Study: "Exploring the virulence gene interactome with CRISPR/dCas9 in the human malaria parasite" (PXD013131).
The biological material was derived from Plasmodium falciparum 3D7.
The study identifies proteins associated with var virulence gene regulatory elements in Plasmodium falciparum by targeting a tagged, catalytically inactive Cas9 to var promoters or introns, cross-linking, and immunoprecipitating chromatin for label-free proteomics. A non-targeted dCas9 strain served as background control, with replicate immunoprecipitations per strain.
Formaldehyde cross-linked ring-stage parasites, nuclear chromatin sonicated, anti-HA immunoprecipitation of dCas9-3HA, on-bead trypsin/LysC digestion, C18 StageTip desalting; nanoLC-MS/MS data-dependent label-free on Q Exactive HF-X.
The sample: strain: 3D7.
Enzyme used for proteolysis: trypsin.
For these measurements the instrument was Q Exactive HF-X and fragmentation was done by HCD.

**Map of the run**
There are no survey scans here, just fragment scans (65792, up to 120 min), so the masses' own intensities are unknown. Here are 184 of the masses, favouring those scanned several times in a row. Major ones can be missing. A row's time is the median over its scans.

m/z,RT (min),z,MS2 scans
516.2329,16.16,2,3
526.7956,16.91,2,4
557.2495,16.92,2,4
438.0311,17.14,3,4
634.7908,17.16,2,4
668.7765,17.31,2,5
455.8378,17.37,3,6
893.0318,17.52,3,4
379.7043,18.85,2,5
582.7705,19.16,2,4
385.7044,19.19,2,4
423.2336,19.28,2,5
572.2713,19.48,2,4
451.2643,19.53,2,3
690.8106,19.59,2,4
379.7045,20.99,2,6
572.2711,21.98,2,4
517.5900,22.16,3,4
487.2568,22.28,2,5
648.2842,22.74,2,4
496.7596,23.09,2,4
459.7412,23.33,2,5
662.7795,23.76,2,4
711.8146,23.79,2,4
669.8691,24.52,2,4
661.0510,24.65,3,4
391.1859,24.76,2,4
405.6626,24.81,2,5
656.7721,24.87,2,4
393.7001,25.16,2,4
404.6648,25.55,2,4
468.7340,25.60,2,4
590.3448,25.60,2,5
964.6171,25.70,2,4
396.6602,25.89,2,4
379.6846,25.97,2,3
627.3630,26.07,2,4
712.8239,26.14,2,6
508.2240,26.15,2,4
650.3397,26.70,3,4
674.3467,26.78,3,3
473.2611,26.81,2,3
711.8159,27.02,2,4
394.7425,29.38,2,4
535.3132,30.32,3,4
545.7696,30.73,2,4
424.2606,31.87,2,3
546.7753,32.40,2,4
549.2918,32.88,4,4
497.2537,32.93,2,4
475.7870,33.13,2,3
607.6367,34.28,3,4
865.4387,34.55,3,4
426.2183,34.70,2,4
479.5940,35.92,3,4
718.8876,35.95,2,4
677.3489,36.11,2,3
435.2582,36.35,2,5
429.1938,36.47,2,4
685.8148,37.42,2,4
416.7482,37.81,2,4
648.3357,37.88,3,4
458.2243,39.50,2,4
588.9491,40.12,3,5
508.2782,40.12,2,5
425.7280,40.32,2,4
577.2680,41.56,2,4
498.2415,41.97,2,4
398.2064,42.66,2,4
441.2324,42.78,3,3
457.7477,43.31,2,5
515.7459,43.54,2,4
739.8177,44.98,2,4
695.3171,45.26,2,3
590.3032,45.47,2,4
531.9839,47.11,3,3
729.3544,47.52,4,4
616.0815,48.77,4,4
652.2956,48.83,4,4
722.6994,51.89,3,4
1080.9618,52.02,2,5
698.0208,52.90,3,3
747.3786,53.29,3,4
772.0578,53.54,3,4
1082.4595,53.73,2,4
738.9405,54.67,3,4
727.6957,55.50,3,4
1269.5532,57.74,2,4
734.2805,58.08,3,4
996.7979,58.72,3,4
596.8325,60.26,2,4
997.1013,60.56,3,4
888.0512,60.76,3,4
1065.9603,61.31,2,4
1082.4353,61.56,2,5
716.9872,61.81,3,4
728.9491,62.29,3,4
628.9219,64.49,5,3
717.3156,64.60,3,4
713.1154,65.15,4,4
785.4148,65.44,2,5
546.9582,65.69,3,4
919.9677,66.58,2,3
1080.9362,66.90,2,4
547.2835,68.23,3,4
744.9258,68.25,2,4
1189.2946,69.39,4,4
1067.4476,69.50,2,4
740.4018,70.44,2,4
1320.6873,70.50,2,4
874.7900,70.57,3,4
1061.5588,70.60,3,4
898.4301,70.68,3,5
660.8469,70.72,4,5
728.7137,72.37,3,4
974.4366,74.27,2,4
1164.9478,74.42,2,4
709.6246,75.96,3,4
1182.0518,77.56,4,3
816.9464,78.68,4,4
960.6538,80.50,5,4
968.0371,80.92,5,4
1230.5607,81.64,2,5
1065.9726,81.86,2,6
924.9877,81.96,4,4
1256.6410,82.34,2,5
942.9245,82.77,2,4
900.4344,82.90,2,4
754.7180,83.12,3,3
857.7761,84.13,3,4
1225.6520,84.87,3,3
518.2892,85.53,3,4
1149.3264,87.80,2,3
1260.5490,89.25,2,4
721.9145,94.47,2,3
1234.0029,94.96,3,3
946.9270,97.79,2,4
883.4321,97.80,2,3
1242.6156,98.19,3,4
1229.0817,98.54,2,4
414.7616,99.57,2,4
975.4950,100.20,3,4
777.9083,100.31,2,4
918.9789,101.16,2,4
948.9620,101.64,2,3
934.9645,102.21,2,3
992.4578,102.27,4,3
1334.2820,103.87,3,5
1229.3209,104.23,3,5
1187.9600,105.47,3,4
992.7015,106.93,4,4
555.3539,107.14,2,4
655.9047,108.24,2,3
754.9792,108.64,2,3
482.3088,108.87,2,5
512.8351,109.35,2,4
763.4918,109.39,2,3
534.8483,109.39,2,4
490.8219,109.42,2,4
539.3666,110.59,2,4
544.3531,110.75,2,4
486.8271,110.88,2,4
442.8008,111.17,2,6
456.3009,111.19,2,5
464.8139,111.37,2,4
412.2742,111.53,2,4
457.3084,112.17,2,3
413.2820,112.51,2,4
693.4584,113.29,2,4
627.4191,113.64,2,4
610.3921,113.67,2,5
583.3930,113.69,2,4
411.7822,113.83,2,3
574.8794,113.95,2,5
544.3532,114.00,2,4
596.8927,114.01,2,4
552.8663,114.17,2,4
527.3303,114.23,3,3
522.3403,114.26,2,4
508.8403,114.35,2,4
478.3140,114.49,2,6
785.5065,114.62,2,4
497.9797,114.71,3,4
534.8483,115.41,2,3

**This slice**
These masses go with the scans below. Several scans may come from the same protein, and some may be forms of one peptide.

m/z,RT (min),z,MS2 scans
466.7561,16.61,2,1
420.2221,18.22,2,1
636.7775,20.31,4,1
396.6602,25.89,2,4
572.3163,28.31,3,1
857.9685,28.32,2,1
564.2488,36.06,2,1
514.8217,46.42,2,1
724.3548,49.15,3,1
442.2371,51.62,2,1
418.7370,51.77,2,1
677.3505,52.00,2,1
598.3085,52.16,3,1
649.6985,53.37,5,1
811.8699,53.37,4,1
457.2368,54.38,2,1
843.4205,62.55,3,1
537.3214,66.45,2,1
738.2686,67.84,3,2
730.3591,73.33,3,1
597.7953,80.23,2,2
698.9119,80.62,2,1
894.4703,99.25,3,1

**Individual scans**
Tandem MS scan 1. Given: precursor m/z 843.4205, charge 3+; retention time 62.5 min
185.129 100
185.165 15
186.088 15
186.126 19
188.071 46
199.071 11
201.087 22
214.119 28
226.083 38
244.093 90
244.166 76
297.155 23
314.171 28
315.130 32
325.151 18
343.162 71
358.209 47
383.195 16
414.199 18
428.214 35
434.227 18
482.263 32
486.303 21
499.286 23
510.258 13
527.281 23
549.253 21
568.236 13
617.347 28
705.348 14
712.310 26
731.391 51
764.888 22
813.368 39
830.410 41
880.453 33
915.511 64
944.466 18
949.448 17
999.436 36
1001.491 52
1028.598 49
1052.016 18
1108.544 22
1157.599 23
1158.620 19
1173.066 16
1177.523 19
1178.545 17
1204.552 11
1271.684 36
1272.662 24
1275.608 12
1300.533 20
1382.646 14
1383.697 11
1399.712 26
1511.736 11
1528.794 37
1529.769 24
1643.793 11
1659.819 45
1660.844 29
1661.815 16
Peptide matches:
1. LAENVNEVMEQNELALNMKNPK	99%
Annotation:
244.17 y2
358.21 y3
486.30 y4
617.35 y5
731.39 y6
915.51 y8
1028.60 y9
1271.68 y11
1528.79 y13
764.89 y13²⁺
1659.82 y14
830.41 y14²⁺
944.47 y16²⁺
1001.49 y17²⁺
185.13 b2
314.17 b3
428.21 b4
527.28 b5
1511.74 y13-NH3
510.26 b5-NH3
499.29 a5
201.09 AE internal
214.12 NV internal
226.08 EN-H2O internal
244.09 EN internal
315.13 AEN internal
325.15 ENV-H2O internal
343.16 ENV internal
414.20 AENV internal

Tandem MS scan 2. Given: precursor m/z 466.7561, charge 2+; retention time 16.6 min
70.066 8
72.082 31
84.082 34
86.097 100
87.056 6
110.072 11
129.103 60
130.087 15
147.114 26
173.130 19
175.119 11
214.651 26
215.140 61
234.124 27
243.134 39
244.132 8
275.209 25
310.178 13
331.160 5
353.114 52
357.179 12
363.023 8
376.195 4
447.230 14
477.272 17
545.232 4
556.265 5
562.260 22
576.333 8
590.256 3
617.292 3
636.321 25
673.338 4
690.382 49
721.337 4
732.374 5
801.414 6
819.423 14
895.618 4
Peptide matches:
1. LENVSDKK	99%
Annotation:
147.11 y1
275.21 y2
477.27 y4
576.33 y5
690.38 y6
819.42 y7
243.13 b2
357.18 b3
129.10 y1-H2O
130.09 y1-NH3
801.41 y7-H2O
215.14 a2
244.13 DK internal
331.16 SDK internal
72.08 imm. V
84.08 imm. K-NH3
86.10 imm. L/I
87.06 imm. N

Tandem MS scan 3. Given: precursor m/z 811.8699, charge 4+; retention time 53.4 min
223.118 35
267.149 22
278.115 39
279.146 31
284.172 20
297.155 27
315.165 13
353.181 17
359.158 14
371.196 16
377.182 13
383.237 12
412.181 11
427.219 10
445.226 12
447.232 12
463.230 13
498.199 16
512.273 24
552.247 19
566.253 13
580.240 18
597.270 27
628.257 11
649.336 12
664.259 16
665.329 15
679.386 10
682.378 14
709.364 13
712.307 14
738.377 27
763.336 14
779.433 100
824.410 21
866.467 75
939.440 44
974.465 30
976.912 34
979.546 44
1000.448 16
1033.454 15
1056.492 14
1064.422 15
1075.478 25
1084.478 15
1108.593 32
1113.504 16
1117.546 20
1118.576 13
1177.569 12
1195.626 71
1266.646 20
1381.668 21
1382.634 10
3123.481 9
Peptide matches:
1. GYYNVFFENYANDTESNVHNKPEEVHK	90%
Annotation:
284.17 y2
383.24 y3
512.27 y4
738.38 y6
866.47 y7
709.36 y12²⁺
824.41 y14²⁺
974.47 y17²⁺
498.20 b4
597.27 b5
1033.45 b26³⁺
267.15 y2-NH3
580.24 b5-NH3
377.18 YNV internal

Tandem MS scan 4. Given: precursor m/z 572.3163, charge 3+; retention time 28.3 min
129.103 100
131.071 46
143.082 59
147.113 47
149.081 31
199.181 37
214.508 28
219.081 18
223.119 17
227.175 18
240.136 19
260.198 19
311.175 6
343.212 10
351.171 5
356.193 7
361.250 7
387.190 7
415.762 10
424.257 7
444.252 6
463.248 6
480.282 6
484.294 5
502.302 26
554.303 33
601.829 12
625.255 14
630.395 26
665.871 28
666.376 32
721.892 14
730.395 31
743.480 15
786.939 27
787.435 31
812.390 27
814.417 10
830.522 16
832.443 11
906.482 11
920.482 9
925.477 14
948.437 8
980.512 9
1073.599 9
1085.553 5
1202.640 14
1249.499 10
Peptide matches:
1. AALEKENESLKNQLK	99%
Annotation:
147.11 y1
260.20 y2
502.30 y4
630.40 y5
743.48 y6
415.76 y7²⁺
480.28 y8²⁺
1073.60 y9
1202.64 y10
601.83 y10²⁺
665.87 y11²⁺
730.40 y12²⁺
786.94 y13²⁺
143.08 b2
1085.55 b10
129.10 y1-H2O
484.29 y4-H2O
356.19 NQL internal
387.19 EKE internal
666.38 y11²⁺ M+1
787.44 y13²⁺ M+1

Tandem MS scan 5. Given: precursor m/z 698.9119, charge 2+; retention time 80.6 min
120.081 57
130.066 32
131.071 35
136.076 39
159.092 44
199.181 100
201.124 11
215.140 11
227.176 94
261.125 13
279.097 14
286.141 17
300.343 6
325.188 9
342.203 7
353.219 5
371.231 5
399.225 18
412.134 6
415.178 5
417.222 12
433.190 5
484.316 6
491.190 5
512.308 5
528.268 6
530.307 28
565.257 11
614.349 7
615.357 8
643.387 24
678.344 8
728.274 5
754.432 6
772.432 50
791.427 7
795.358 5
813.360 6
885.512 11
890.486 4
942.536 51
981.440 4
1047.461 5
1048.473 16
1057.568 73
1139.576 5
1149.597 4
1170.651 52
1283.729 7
Peptide matches:
1. ILIDGIEILQNR	99%
Annotation:
417.22 y3
530.31 y4
643.39 y5
772.43 y6
885.51 y7
942.54 y8
1057.57 y9
1170.65 y10
1283.73 y11
227.18 b2
512.31 b5
754.43 b7
199.18 a2
484.32 a5
286.14 IDG internal
342.20 LID internal
399.23 LIDG internal

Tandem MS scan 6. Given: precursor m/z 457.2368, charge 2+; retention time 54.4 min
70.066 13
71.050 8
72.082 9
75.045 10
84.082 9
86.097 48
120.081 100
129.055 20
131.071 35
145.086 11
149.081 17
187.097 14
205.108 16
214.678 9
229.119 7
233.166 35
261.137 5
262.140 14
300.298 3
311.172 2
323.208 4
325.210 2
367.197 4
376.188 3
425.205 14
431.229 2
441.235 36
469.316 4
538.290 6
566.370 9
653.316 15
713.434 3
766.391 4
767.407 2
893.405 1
Peptide matches:
1. FLDIYDK	99%
Annotation:
262.14 y2
425.21 y3
538.29 y4
653.32 y5
376.19 b3
261.14 y4-NH3²⁺
233.17 a2
229.12 LD internal
84.08 imm. K-NH3
86.10 imm. L/I
120.08 imm. F

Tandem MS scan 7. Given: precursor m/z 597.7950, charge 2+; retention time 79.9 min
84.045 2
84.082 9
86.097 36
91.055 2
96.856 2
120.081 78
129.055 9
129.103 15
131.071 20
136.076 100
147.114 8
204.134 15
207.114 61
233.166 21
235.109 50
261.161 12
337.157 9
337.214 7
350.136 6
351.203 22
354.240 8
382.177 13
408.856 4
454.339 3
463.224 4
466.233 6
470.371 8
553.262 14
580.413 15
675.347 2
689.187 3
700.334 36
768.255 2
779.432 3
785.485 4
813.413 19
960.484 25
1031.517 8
Peptide matches:
1. YAFLFSDFGK	99%
Annotation:
147.11 y1
204.13 y2
351.20 y3
466.23 y4
553.26 y5
700.33 y6
813.41 y7
960.48 y8
1031.52 y9
235.11 b2
382.18 b3
129.10 y1-H2O
207.11 a2
233.17 FL-CO internal
261.16 FL internal
350.14 FSD internal
84.08 imm. K-NH3
86.10 imm. L/I
120.08 imm. F
136.08 imm. Y

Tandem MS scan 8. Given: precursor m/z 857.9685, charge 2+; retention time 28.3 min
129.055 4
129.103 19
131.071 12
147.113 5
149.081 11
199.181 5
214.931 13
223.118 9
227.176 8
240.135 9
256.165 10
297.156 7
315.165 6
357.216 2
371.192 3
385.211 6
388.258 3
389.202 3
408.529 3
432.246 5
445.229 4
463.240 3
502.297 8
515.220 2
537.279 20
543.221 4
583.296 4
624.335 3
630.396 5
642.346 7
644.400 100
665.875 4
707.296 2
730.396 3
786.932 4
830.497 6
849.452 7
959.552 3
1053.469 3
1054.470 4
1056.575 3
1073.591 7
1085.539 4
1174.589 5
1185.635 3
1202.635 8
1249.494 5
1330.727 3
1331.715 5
The same neutral mass as scan 4, in a different charge state and at about the same time. Shared peaks include that scan's y1, y4, y5, y9, y10, y11²⁺, y12²⁺ and y13²⁺.
Peptide matches:
1. AALEKENESLKNQLK	99%
Annotation:
147.11 y1
388.26 y3
502.30 y4
630.40 y5
830.50 y7
959.55 y8
1073.59 y9
1202.64 y10
1330.73 y11
665.88 y11²⁺
730.40 y12²⁺
786.93 y13²⁺
256.17 b3
385.21 b4
642.35 b6
1085.54 b10
129.10 y1-H2O
1056.58 y9-NH3
624.34 b6-H2O
357.22 a4
849.45 parent-NH3²⁺

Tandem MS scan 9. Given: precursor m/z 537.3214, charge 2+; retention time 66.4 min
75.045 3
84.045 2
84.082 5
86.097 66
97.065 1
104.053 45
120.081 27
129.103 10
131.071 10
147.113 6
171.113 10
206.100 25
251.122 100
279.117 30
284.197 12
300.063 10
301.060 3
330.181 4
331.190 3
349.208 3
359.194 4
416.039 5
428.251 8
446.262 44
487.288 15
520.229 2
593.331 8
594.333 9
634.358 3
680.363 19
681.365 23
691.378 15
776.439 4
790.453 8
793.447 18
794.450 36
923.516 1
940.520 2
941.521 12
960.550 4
Peptide matches:
1. IGLVGFPSVGK	99%
Annotation:
147.11 y1
487.29 y5
634.36 y6
691.38 y7
790.45 y8
960.55 y10
171.11 b2
284.20 b3
129.10 y1-H2O
84.08 imm. K-NH3
86.10 imm. L/I
120.08 imm. F
Probably mixed in: MFLSFPTTK, 2+, precursor 536.28. Ions: b2 279.12, y3 349.21, y4 446.26, y5 593.33, y6 680.36, y7 793.45, y8 940.52

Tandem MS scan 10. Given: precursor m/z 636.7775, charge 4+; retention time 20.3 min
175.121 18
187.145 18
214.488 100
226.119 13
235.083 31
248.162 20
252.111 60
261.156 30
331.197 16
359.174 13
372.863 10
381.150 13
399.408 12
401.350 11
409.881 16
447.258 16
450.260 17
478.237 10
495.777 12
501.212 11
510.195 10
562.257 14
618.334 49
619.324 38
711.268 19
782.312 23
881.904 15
Peptide matches:
1. NHEESNANMNNHNSFNDKSVNK	90%
Annotation:
261.16 y2
447.26 y4
881.90 y15²⁺
252.11 b2
381.15 b3
510.20 b4
711.27 b6
782.31 b7
235.08 b2-NH3

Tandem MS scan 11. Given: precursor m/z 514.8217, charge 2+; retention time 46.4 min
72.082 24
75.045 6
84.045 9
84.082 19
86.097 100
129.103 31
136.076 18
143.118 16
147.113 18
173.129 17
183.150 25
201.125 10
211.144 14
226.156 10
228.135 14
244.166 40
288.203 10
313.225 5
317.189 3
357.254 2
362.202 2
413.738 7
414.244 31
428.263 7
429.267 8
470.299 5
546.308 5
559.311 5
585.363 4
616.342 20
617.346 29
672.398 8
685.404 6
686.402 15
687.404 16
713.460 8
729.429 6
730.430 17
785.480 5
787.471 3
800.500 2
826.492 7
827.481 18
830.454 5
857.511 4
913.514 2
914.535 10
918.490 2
Peptide matches:
1. TTLKDILPK	99%
Annotation:
147.11 y1
244.17 y2
357.25 y3
585.36 y5
713.46 y6
559.31 b5
672.40 b6
785.48 b7
129.10 y1-H2O
226.16 y2-H2O
470.30 LKDI internal
84.08 imm. K-NH3
86.10 imm. L/I

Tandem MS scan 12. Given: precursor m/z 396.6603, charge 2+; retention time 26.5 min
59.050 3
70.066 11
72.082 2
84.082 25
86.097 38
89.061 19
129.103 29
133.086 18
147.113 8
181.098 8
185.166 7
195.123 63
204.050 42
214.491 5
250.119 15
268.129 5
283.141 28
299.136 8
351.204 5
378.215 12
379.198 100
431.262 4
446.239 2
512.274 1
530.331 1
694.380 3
Peptide matches: not identified

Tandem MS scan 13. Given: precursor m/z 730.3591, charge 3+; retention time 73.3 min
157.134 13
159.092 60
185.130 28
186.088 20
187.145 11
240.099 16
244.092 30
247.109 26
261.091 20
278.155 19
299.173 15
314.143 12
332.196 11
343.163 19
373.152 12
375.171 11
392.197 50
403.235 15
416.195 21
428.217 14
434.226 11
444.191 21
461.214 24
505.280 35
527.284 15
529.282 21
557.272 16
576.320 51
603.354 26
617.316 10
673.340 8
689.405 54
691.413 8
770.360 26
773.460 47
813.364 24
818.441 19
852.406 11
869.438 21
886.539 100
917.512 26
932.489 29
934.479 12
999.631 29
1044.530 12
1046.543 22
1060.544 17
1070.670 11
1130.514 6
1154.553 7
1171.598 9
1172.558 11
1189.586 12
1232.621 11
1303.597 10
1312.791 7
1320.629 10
Compared with scan 1, the neutral mass is about 339.18 Da lighter. Recurring here: scan 1's b2, b4 and b5. Shifted by that mass: scan 1's y5 to 278.16 (y2 here), y6 to 392.20 (y3 here), y8 to 576.32 (y5 here), y9 to 689.41 (y6 here), y11 to 932.49 (y8 here).
Peptide matches:
1. LAENVNEVMEQNELALNMK	99%
Annotation:
278.16 y2
392.20 y3
505.28 y4
576.32 y5
689.41 y6
818.44 y7
932.49 y8
1060.54 y9
1189.59 y10
1320.63 y11
185.13 b2
428.22 b4
527.28 b5
770.36 b7
869.44 b8
375.17 y3-NH3
1171.60 y10-H2O
1172.56 y10-NH3
1303.60 y11-NH3
852.41 b8-NH3
157.13 a2
299.17 ALN internal
343.16 ENV internal

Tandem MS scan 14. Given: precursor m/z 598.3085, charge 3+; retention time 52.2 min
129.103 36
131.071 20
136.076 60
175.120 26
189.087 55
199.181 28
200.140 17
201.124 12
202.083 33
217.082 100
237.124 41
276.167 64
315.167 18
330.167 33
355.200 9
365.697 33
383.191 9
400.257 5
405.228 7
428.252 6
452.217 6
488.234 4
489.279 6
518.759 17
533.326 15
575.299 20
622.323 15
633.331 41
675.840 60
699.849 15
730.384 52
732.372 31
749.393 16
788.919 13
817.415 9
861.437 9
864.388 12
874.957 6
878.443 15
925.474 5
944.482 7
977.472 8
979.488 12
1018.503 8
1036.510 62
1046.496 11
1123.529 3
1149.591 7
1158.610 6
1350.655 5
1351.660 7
Peptide matches:
1. SELISNIGTETDKMVR	99%
Annotation:
175.12 y1
405.23 y3
533.33 y4
749.39 y6
878.44 y7
979.49 y8
1036.51 y9
518.76 y9²⁺
1149.59 y10
575.30 y10²⁺
1350.66 y12
675.84 y12²⁺
732.37 y13²⁺
788.92 y14²⁺
217.08 b2
330.17 b3
1018.50 y9-H2O
189.09 a2
201.12 IS internal
202.08 SN internal
315.17 ISN internal
428.25 LISN internal
1351.66 y12 M+1

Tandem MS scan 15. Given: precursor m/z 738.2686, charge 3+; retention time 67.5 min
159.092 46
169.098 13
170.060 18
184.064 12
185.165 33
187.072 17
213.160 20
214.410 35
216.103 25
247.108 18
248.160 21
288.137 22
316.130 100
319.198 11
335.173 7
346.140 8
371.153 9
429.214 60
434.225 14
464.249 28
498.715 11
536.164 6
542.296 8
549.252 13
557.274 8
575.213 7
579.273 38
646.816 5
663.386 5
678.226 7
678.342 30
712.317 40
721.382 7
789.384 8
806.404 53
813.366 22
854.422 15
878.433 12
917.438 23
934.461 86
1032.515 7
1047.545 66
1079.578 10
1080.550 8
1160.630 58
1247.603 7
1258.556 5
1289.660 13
Peptide matches: no peptide assigned
Several fragments fit a peptide of similar m/z: WELLQQVDTSTR, 2+, precursor 738.38. Ions: b2 316.13, b3 429.21, y4 464.25, b4 542.30, y5 579.27, y6 678.34, y7 806.40, y8 934.46, y9 1047.55, y10 1160.63

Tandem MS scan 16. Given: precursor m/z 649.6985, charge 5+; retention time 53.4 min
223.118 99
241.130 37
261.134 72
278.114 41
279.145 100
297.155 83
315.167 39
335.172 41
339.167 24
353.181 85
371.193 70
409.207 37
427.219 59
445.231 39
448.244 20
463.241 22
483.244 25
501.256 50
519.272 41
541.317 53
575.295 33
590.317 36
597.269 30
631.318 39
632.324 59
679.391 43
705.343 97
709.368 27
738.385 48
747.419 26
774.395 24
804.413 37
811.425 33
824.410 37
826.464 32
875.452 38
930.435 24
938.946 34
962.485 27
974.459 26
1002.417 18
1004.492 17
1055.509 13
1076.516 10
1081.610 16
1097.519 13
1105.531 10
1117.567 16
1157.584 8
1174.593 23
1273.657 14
The same neutral mass as scan 3, at another charge and at about the same time. Recurring here: that scan's b5, y6, y12²⁺, y14²⁺ and y17²⁺.
Peptide matches:
1. GYYNVFFENYANDTESNVHNKPEEVHK	90%
Annotation:
738.39 y6
1117.57 y9
709.37 y12²⁺
824.41 y14²⁺
938.95 y16²⁺
974.46 y17²⁺
597.27 b5
930.44 y16-NH3²⁺
1002.42 b8-H2O

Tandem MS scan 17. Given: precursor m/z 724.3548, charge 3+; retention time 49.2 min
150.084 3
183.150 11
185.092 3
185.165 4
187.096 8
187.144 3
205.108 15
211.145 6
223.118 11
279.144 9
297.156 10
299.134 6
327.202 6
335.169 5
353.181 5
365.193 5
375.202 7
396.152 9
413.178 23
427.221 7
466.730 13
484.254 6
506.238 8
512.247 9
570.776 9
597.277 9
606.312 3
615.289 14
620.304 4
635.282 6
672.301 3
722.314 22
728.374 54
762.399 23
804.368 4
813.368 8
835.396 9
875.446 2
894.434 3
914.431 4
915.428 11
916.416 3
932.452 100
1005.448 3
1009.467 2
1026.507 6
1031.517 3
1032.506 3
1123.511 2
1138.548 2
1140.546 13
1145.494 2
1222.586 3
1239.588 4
Peptide matches:
1. LNHSYIPSNNVPLSEMNNK	99%
Annotation:
375.20 y3
506.24 y4
635.28 y5
722.31 y6
835.40 y7
932.45 y8
466.73 y8²⁺
1031.52 y9
365.19 b3
615.29 b5
728.37 b6
1026.51 b9
1140.55 b10
570.78 b10²⁺
620.30 b11²⁺
914.43 y8-H2O
915.43 y8-NH3
597.28 b5-H2O
1009.47 b9-NH3
1123.51 b10-NH3
1222.59 b11-NH3
183.15 IP-CO internal
185.09 PS internal
211.15 IP internal
299.13 PSN internal
413.18 PSNN internal
427.22 PLSE internal
512.25 PSNNV internal
672.30 PLSEMN internal

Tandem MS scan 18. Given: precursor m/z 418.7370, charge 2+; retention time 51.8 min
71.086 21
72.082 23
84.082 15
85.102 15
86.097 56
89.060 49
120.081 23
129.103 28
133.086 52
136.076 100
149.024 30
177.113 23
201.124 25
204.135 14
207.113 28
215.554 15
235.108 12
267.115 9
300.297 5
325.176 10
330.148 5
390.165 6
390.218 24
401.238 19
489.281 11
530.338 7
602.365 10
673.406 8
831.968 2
Peptide matches:
1. YALVWGK	99%
Annotation:
204.14 y2
390.22 y3
489.28 y4
602.37 y5
673.41 y6
235.11 b2
129.10 y1-H2O
207.11 a2
72.08 imm. V
84.08 imm. K-NH3
86.10 imm. L/I
136.08 imm. Y

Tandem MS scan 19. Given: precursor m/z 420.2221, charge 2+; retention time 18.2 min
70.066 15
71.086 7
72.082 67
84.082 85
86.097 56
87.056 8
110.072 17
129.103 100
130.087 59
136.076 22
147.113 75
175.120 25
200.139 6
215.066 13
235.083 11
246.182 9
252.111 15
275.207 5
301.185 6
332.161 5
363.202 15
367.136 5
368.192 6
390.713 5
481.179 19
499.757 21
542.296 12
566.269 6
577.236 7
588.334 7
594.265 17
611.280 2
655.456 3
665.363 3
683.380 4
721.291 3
Peptide matches:
1. NHDNLVK	95%
Annotation:
147.11 y1
246.18 y2
588.33 y5
363.20 y6²⁺
252.11 b2
367.14 b3
481.18 b4
594.27 b5
129.10 y1-H2O
130.09 y1-NH3
235.08 b2-NH3
577.24 b5-NH3
87.06 a1
566.27 a5
72.08 imm. V
84.08 imm. K-NH3
86.10 imm. L/I
110.07 imm. H

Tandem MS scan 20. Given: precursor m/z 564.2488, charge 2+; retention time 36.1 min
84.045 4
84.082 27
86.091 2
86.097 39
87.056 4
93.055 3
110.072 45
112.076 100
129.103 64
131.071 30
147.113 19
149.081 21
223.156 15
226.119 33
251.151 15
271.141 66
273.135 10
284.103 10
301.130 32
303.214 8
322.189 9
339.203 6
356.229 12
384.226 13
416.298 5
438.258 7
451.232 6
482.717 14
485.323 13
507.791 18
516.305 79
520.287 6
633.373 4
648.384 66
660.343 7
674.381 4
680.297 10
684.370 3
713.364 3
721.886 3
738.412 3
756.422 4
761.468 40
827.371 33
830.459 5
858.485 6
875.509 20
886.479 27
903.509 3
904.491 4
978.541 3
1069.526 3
Peptide matches:
1. YHFNDEFR	98%
Annotation:
322.19 y2
451.23 y3
680.30 y5
827.37 y6
482.72 y7²⁺
301.13 b2
273.14 a2
84.05 imm. E-H2O
87.06 imm. N
110.07 imm. H

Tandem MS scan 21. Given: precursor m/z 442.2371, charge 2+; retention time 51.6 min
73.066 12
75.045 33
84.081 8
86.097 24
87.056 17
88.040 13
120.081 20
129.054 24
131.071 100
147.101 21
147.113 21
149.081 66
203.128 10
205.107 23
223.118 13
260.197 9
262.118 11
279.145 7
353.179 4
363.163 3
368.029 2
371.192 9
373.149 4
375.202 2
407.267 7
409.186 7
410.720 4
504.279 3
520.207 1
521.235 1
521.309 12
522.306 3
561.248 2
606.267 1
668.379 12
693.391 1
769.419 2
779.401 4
Peptide matches:
1. NTFNFLK	99%
Annotation:
147.11 y1
260.20 y2
407.27 y3
521.31 y4
668.38 y5
769.42 y6
363.16 b3
504.28 y4-NH3
606.27 b5-H2O
87.06 a1
375.20 NFL internal
409.19 FNF internal
84.08 imm. K-NH3
86.10 imm. L/I
120.08 imm. F

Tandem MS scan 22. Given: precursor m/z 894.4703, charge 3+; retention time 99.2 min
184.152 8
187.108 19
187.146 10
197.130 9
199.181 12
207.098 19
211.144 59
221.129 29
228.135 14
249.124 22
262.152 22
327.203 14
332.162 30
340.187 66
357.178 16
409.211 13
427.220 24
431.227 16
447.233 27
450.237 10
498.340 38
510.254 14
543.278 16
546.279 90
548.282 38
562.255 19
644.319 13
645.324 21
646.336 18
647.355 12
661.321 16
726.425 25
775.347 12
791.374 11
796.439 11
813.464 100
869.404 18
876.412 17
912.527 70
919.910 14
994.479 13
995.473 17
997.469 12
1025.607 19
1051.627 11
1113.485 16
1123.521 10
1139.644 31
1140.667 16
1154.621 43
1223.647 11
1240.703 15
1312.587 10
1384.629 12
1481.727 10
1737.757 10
Peptide matches:
1. SVLNELSNNPEMLTNLVSNNPILR	90%
Annotation:
498.34 y4
726.43 y6
813.46 y7
912.53 y8
1025.61 y9
1139.64 y10
1240.70 y11
187.11 b2
543.28 b5
796.44 y7-NH3
327.20 VLN internal
357.18 LNE internal

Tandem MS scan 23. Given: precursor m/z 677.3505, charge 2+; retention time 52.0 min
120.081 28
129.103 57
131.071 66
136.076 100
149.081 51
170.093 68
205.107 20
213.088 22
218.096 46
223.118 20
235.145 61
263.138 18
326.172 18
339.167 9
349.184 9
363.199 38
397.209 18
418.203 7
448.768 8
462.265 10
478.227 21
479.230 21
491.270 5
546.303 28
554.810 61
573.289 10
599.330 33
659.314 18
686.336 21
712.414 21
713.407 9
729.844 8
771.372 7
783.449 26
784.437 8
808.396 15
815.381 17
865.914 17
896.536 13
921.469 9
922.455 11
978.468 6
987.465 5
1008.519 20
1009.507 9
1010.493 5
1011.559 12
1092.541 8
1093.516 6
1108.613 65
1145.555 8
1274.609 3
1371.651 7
Peptide matches:
1. NMPDLAIHISSR	99%
Annotation:
349.18 y3
462.27 y4
599.33 y5
712.41 y6
783.45 y7
896.54 y8
448.77 y8²⁺
1011.56 y9
1108.61 y10
554.81 y10²⁺
1092.54 b10
546.30 y10-NH3²⁺
218.10 a2
326.17 PDL internal
397.21 PDLA internal

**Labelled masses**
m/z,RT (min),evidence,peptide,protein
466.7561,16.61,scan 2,LENVSDKK,"Vesicle-associated membrane protein, putative (Q8IL71)"
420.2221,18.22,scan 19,NHDNLVK,Parasite-infected erythrocyte surface protein (Q8I488)
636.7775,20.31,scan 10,NHEESNANMNNHNSFNDKSVNK,Parasite-infected erythrocyte surface protein (Q8I488)
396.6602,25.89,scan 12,not assigned,-
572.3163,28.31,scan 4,AALEKENESLKNQLK,"Vesicle-associated membrane protein, putative (Q8IL71)"
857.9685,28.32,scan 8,AALEKENESLKNQLK,"Vesicle-associated membrane protein, putative (Q8IL71)"
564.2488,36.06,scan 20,YHFNDEFR,SUB1
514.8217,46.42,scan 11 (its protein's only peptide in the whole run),TTLKDILPK,"Choline/ethanolaminephosphotransferase, putative (C6KTB9) (rests on one peptide)"
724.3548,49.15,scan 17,LNHSYIPSNNVPLSEMNNK,"Vesicle-associated membrane protein, putative (Q8IL71)"
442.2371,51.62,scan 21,NTFNFLK,Parasite-infected erythrocyte surface protein (Q8I488)
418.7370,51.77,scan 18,YALVWGK,"Ribosome-interacting GTPase 1, putative (A0A5K1K870)"
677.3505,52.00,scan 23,NMPDLAIHISSR,Eukaryotic translation initiation factor 3 subunit C (Q8I5Y3)
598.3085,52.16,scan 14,SELISNIGTETDKMVR,Karyopherin beta (Q8I3M5)
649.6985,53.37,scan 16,GYYNVFFENYANDTESNVHNKPEEVHK,Parasite-infected erythrocyte surface protein (Q8I488)
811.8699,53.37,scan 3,GYYNVFFENYANDTESNVHNKPEEVHK,Parasite-infected erythrocyte surface protein (Q8I488)
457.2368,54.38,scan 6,FLDIYDK,Eukaryotic translation initiation factor 3 subunit C (Q8I5Y3)
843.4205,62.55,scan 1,LAENVNEVMEQNELALNMKNPK,Eukaryotic translation initiation factor 3 subunit C (Q8I5Y3)
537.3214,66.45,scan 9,IGLVGFPSVGK,"Ribosome-interacting GTPase 1, putative (A0A5K1K870)"
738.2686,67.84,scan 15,not assigned,-
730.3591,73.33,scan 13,LAENVNEVMEQNELALNMK,Eukaryotic translation initiation factor 3 subunit C (Q8I5Y3)
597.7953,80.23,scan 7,YAFLFSDFGK,SUMO-activating enzyme subunit 1 (Q8IHS2)
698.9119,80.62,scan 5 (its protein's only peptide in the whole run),ILIDGIEILQNR,glutamine--fructose-6-phosphate transaminase (isomerizing) (Q8IJF3) (rests on one peptide)
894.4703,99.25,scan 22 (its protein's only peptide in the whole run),SVLNELSNNPEMLTNLVSNNPILR,"Ubiquitin domain-containing protein DSK2, putative (Q8IIM8) (rests on one peptide)"

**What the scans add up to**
- Scans 1, 6, 13 and 23: 4 peptides of Eukaryotic translation initiation factor 3 subunit C (PF3D7_1206200, Q8I5Y3). These scans cover residues 519-530, 770-776 and 908-929 of its 984 residues.
- Scans 2, 4, 8 and 17: 3 peptides of Vesicle-associated membrane protein, putative (PF3D7_1439800, Q8IL71). These scans cover residues 28-35, 126-144 and 194-208 of its 241 residues.
- Scans 3, 10, 16, 19 and 21: 4 peptides of Parasite-infected erythrocyte surface protein (PF3D7_0501200, Q8I488). These scans cover residues 57-63, 92-113, 164-190 and 321-327 of its 408 residues.
- Scans 9 and 18: 2 peptides of Ribosome-interacting GTPase 1, putative (PF3D7_0524400, A0A5K1K870). These scans cover residues 65-75 and 333-339 of its 365 residues.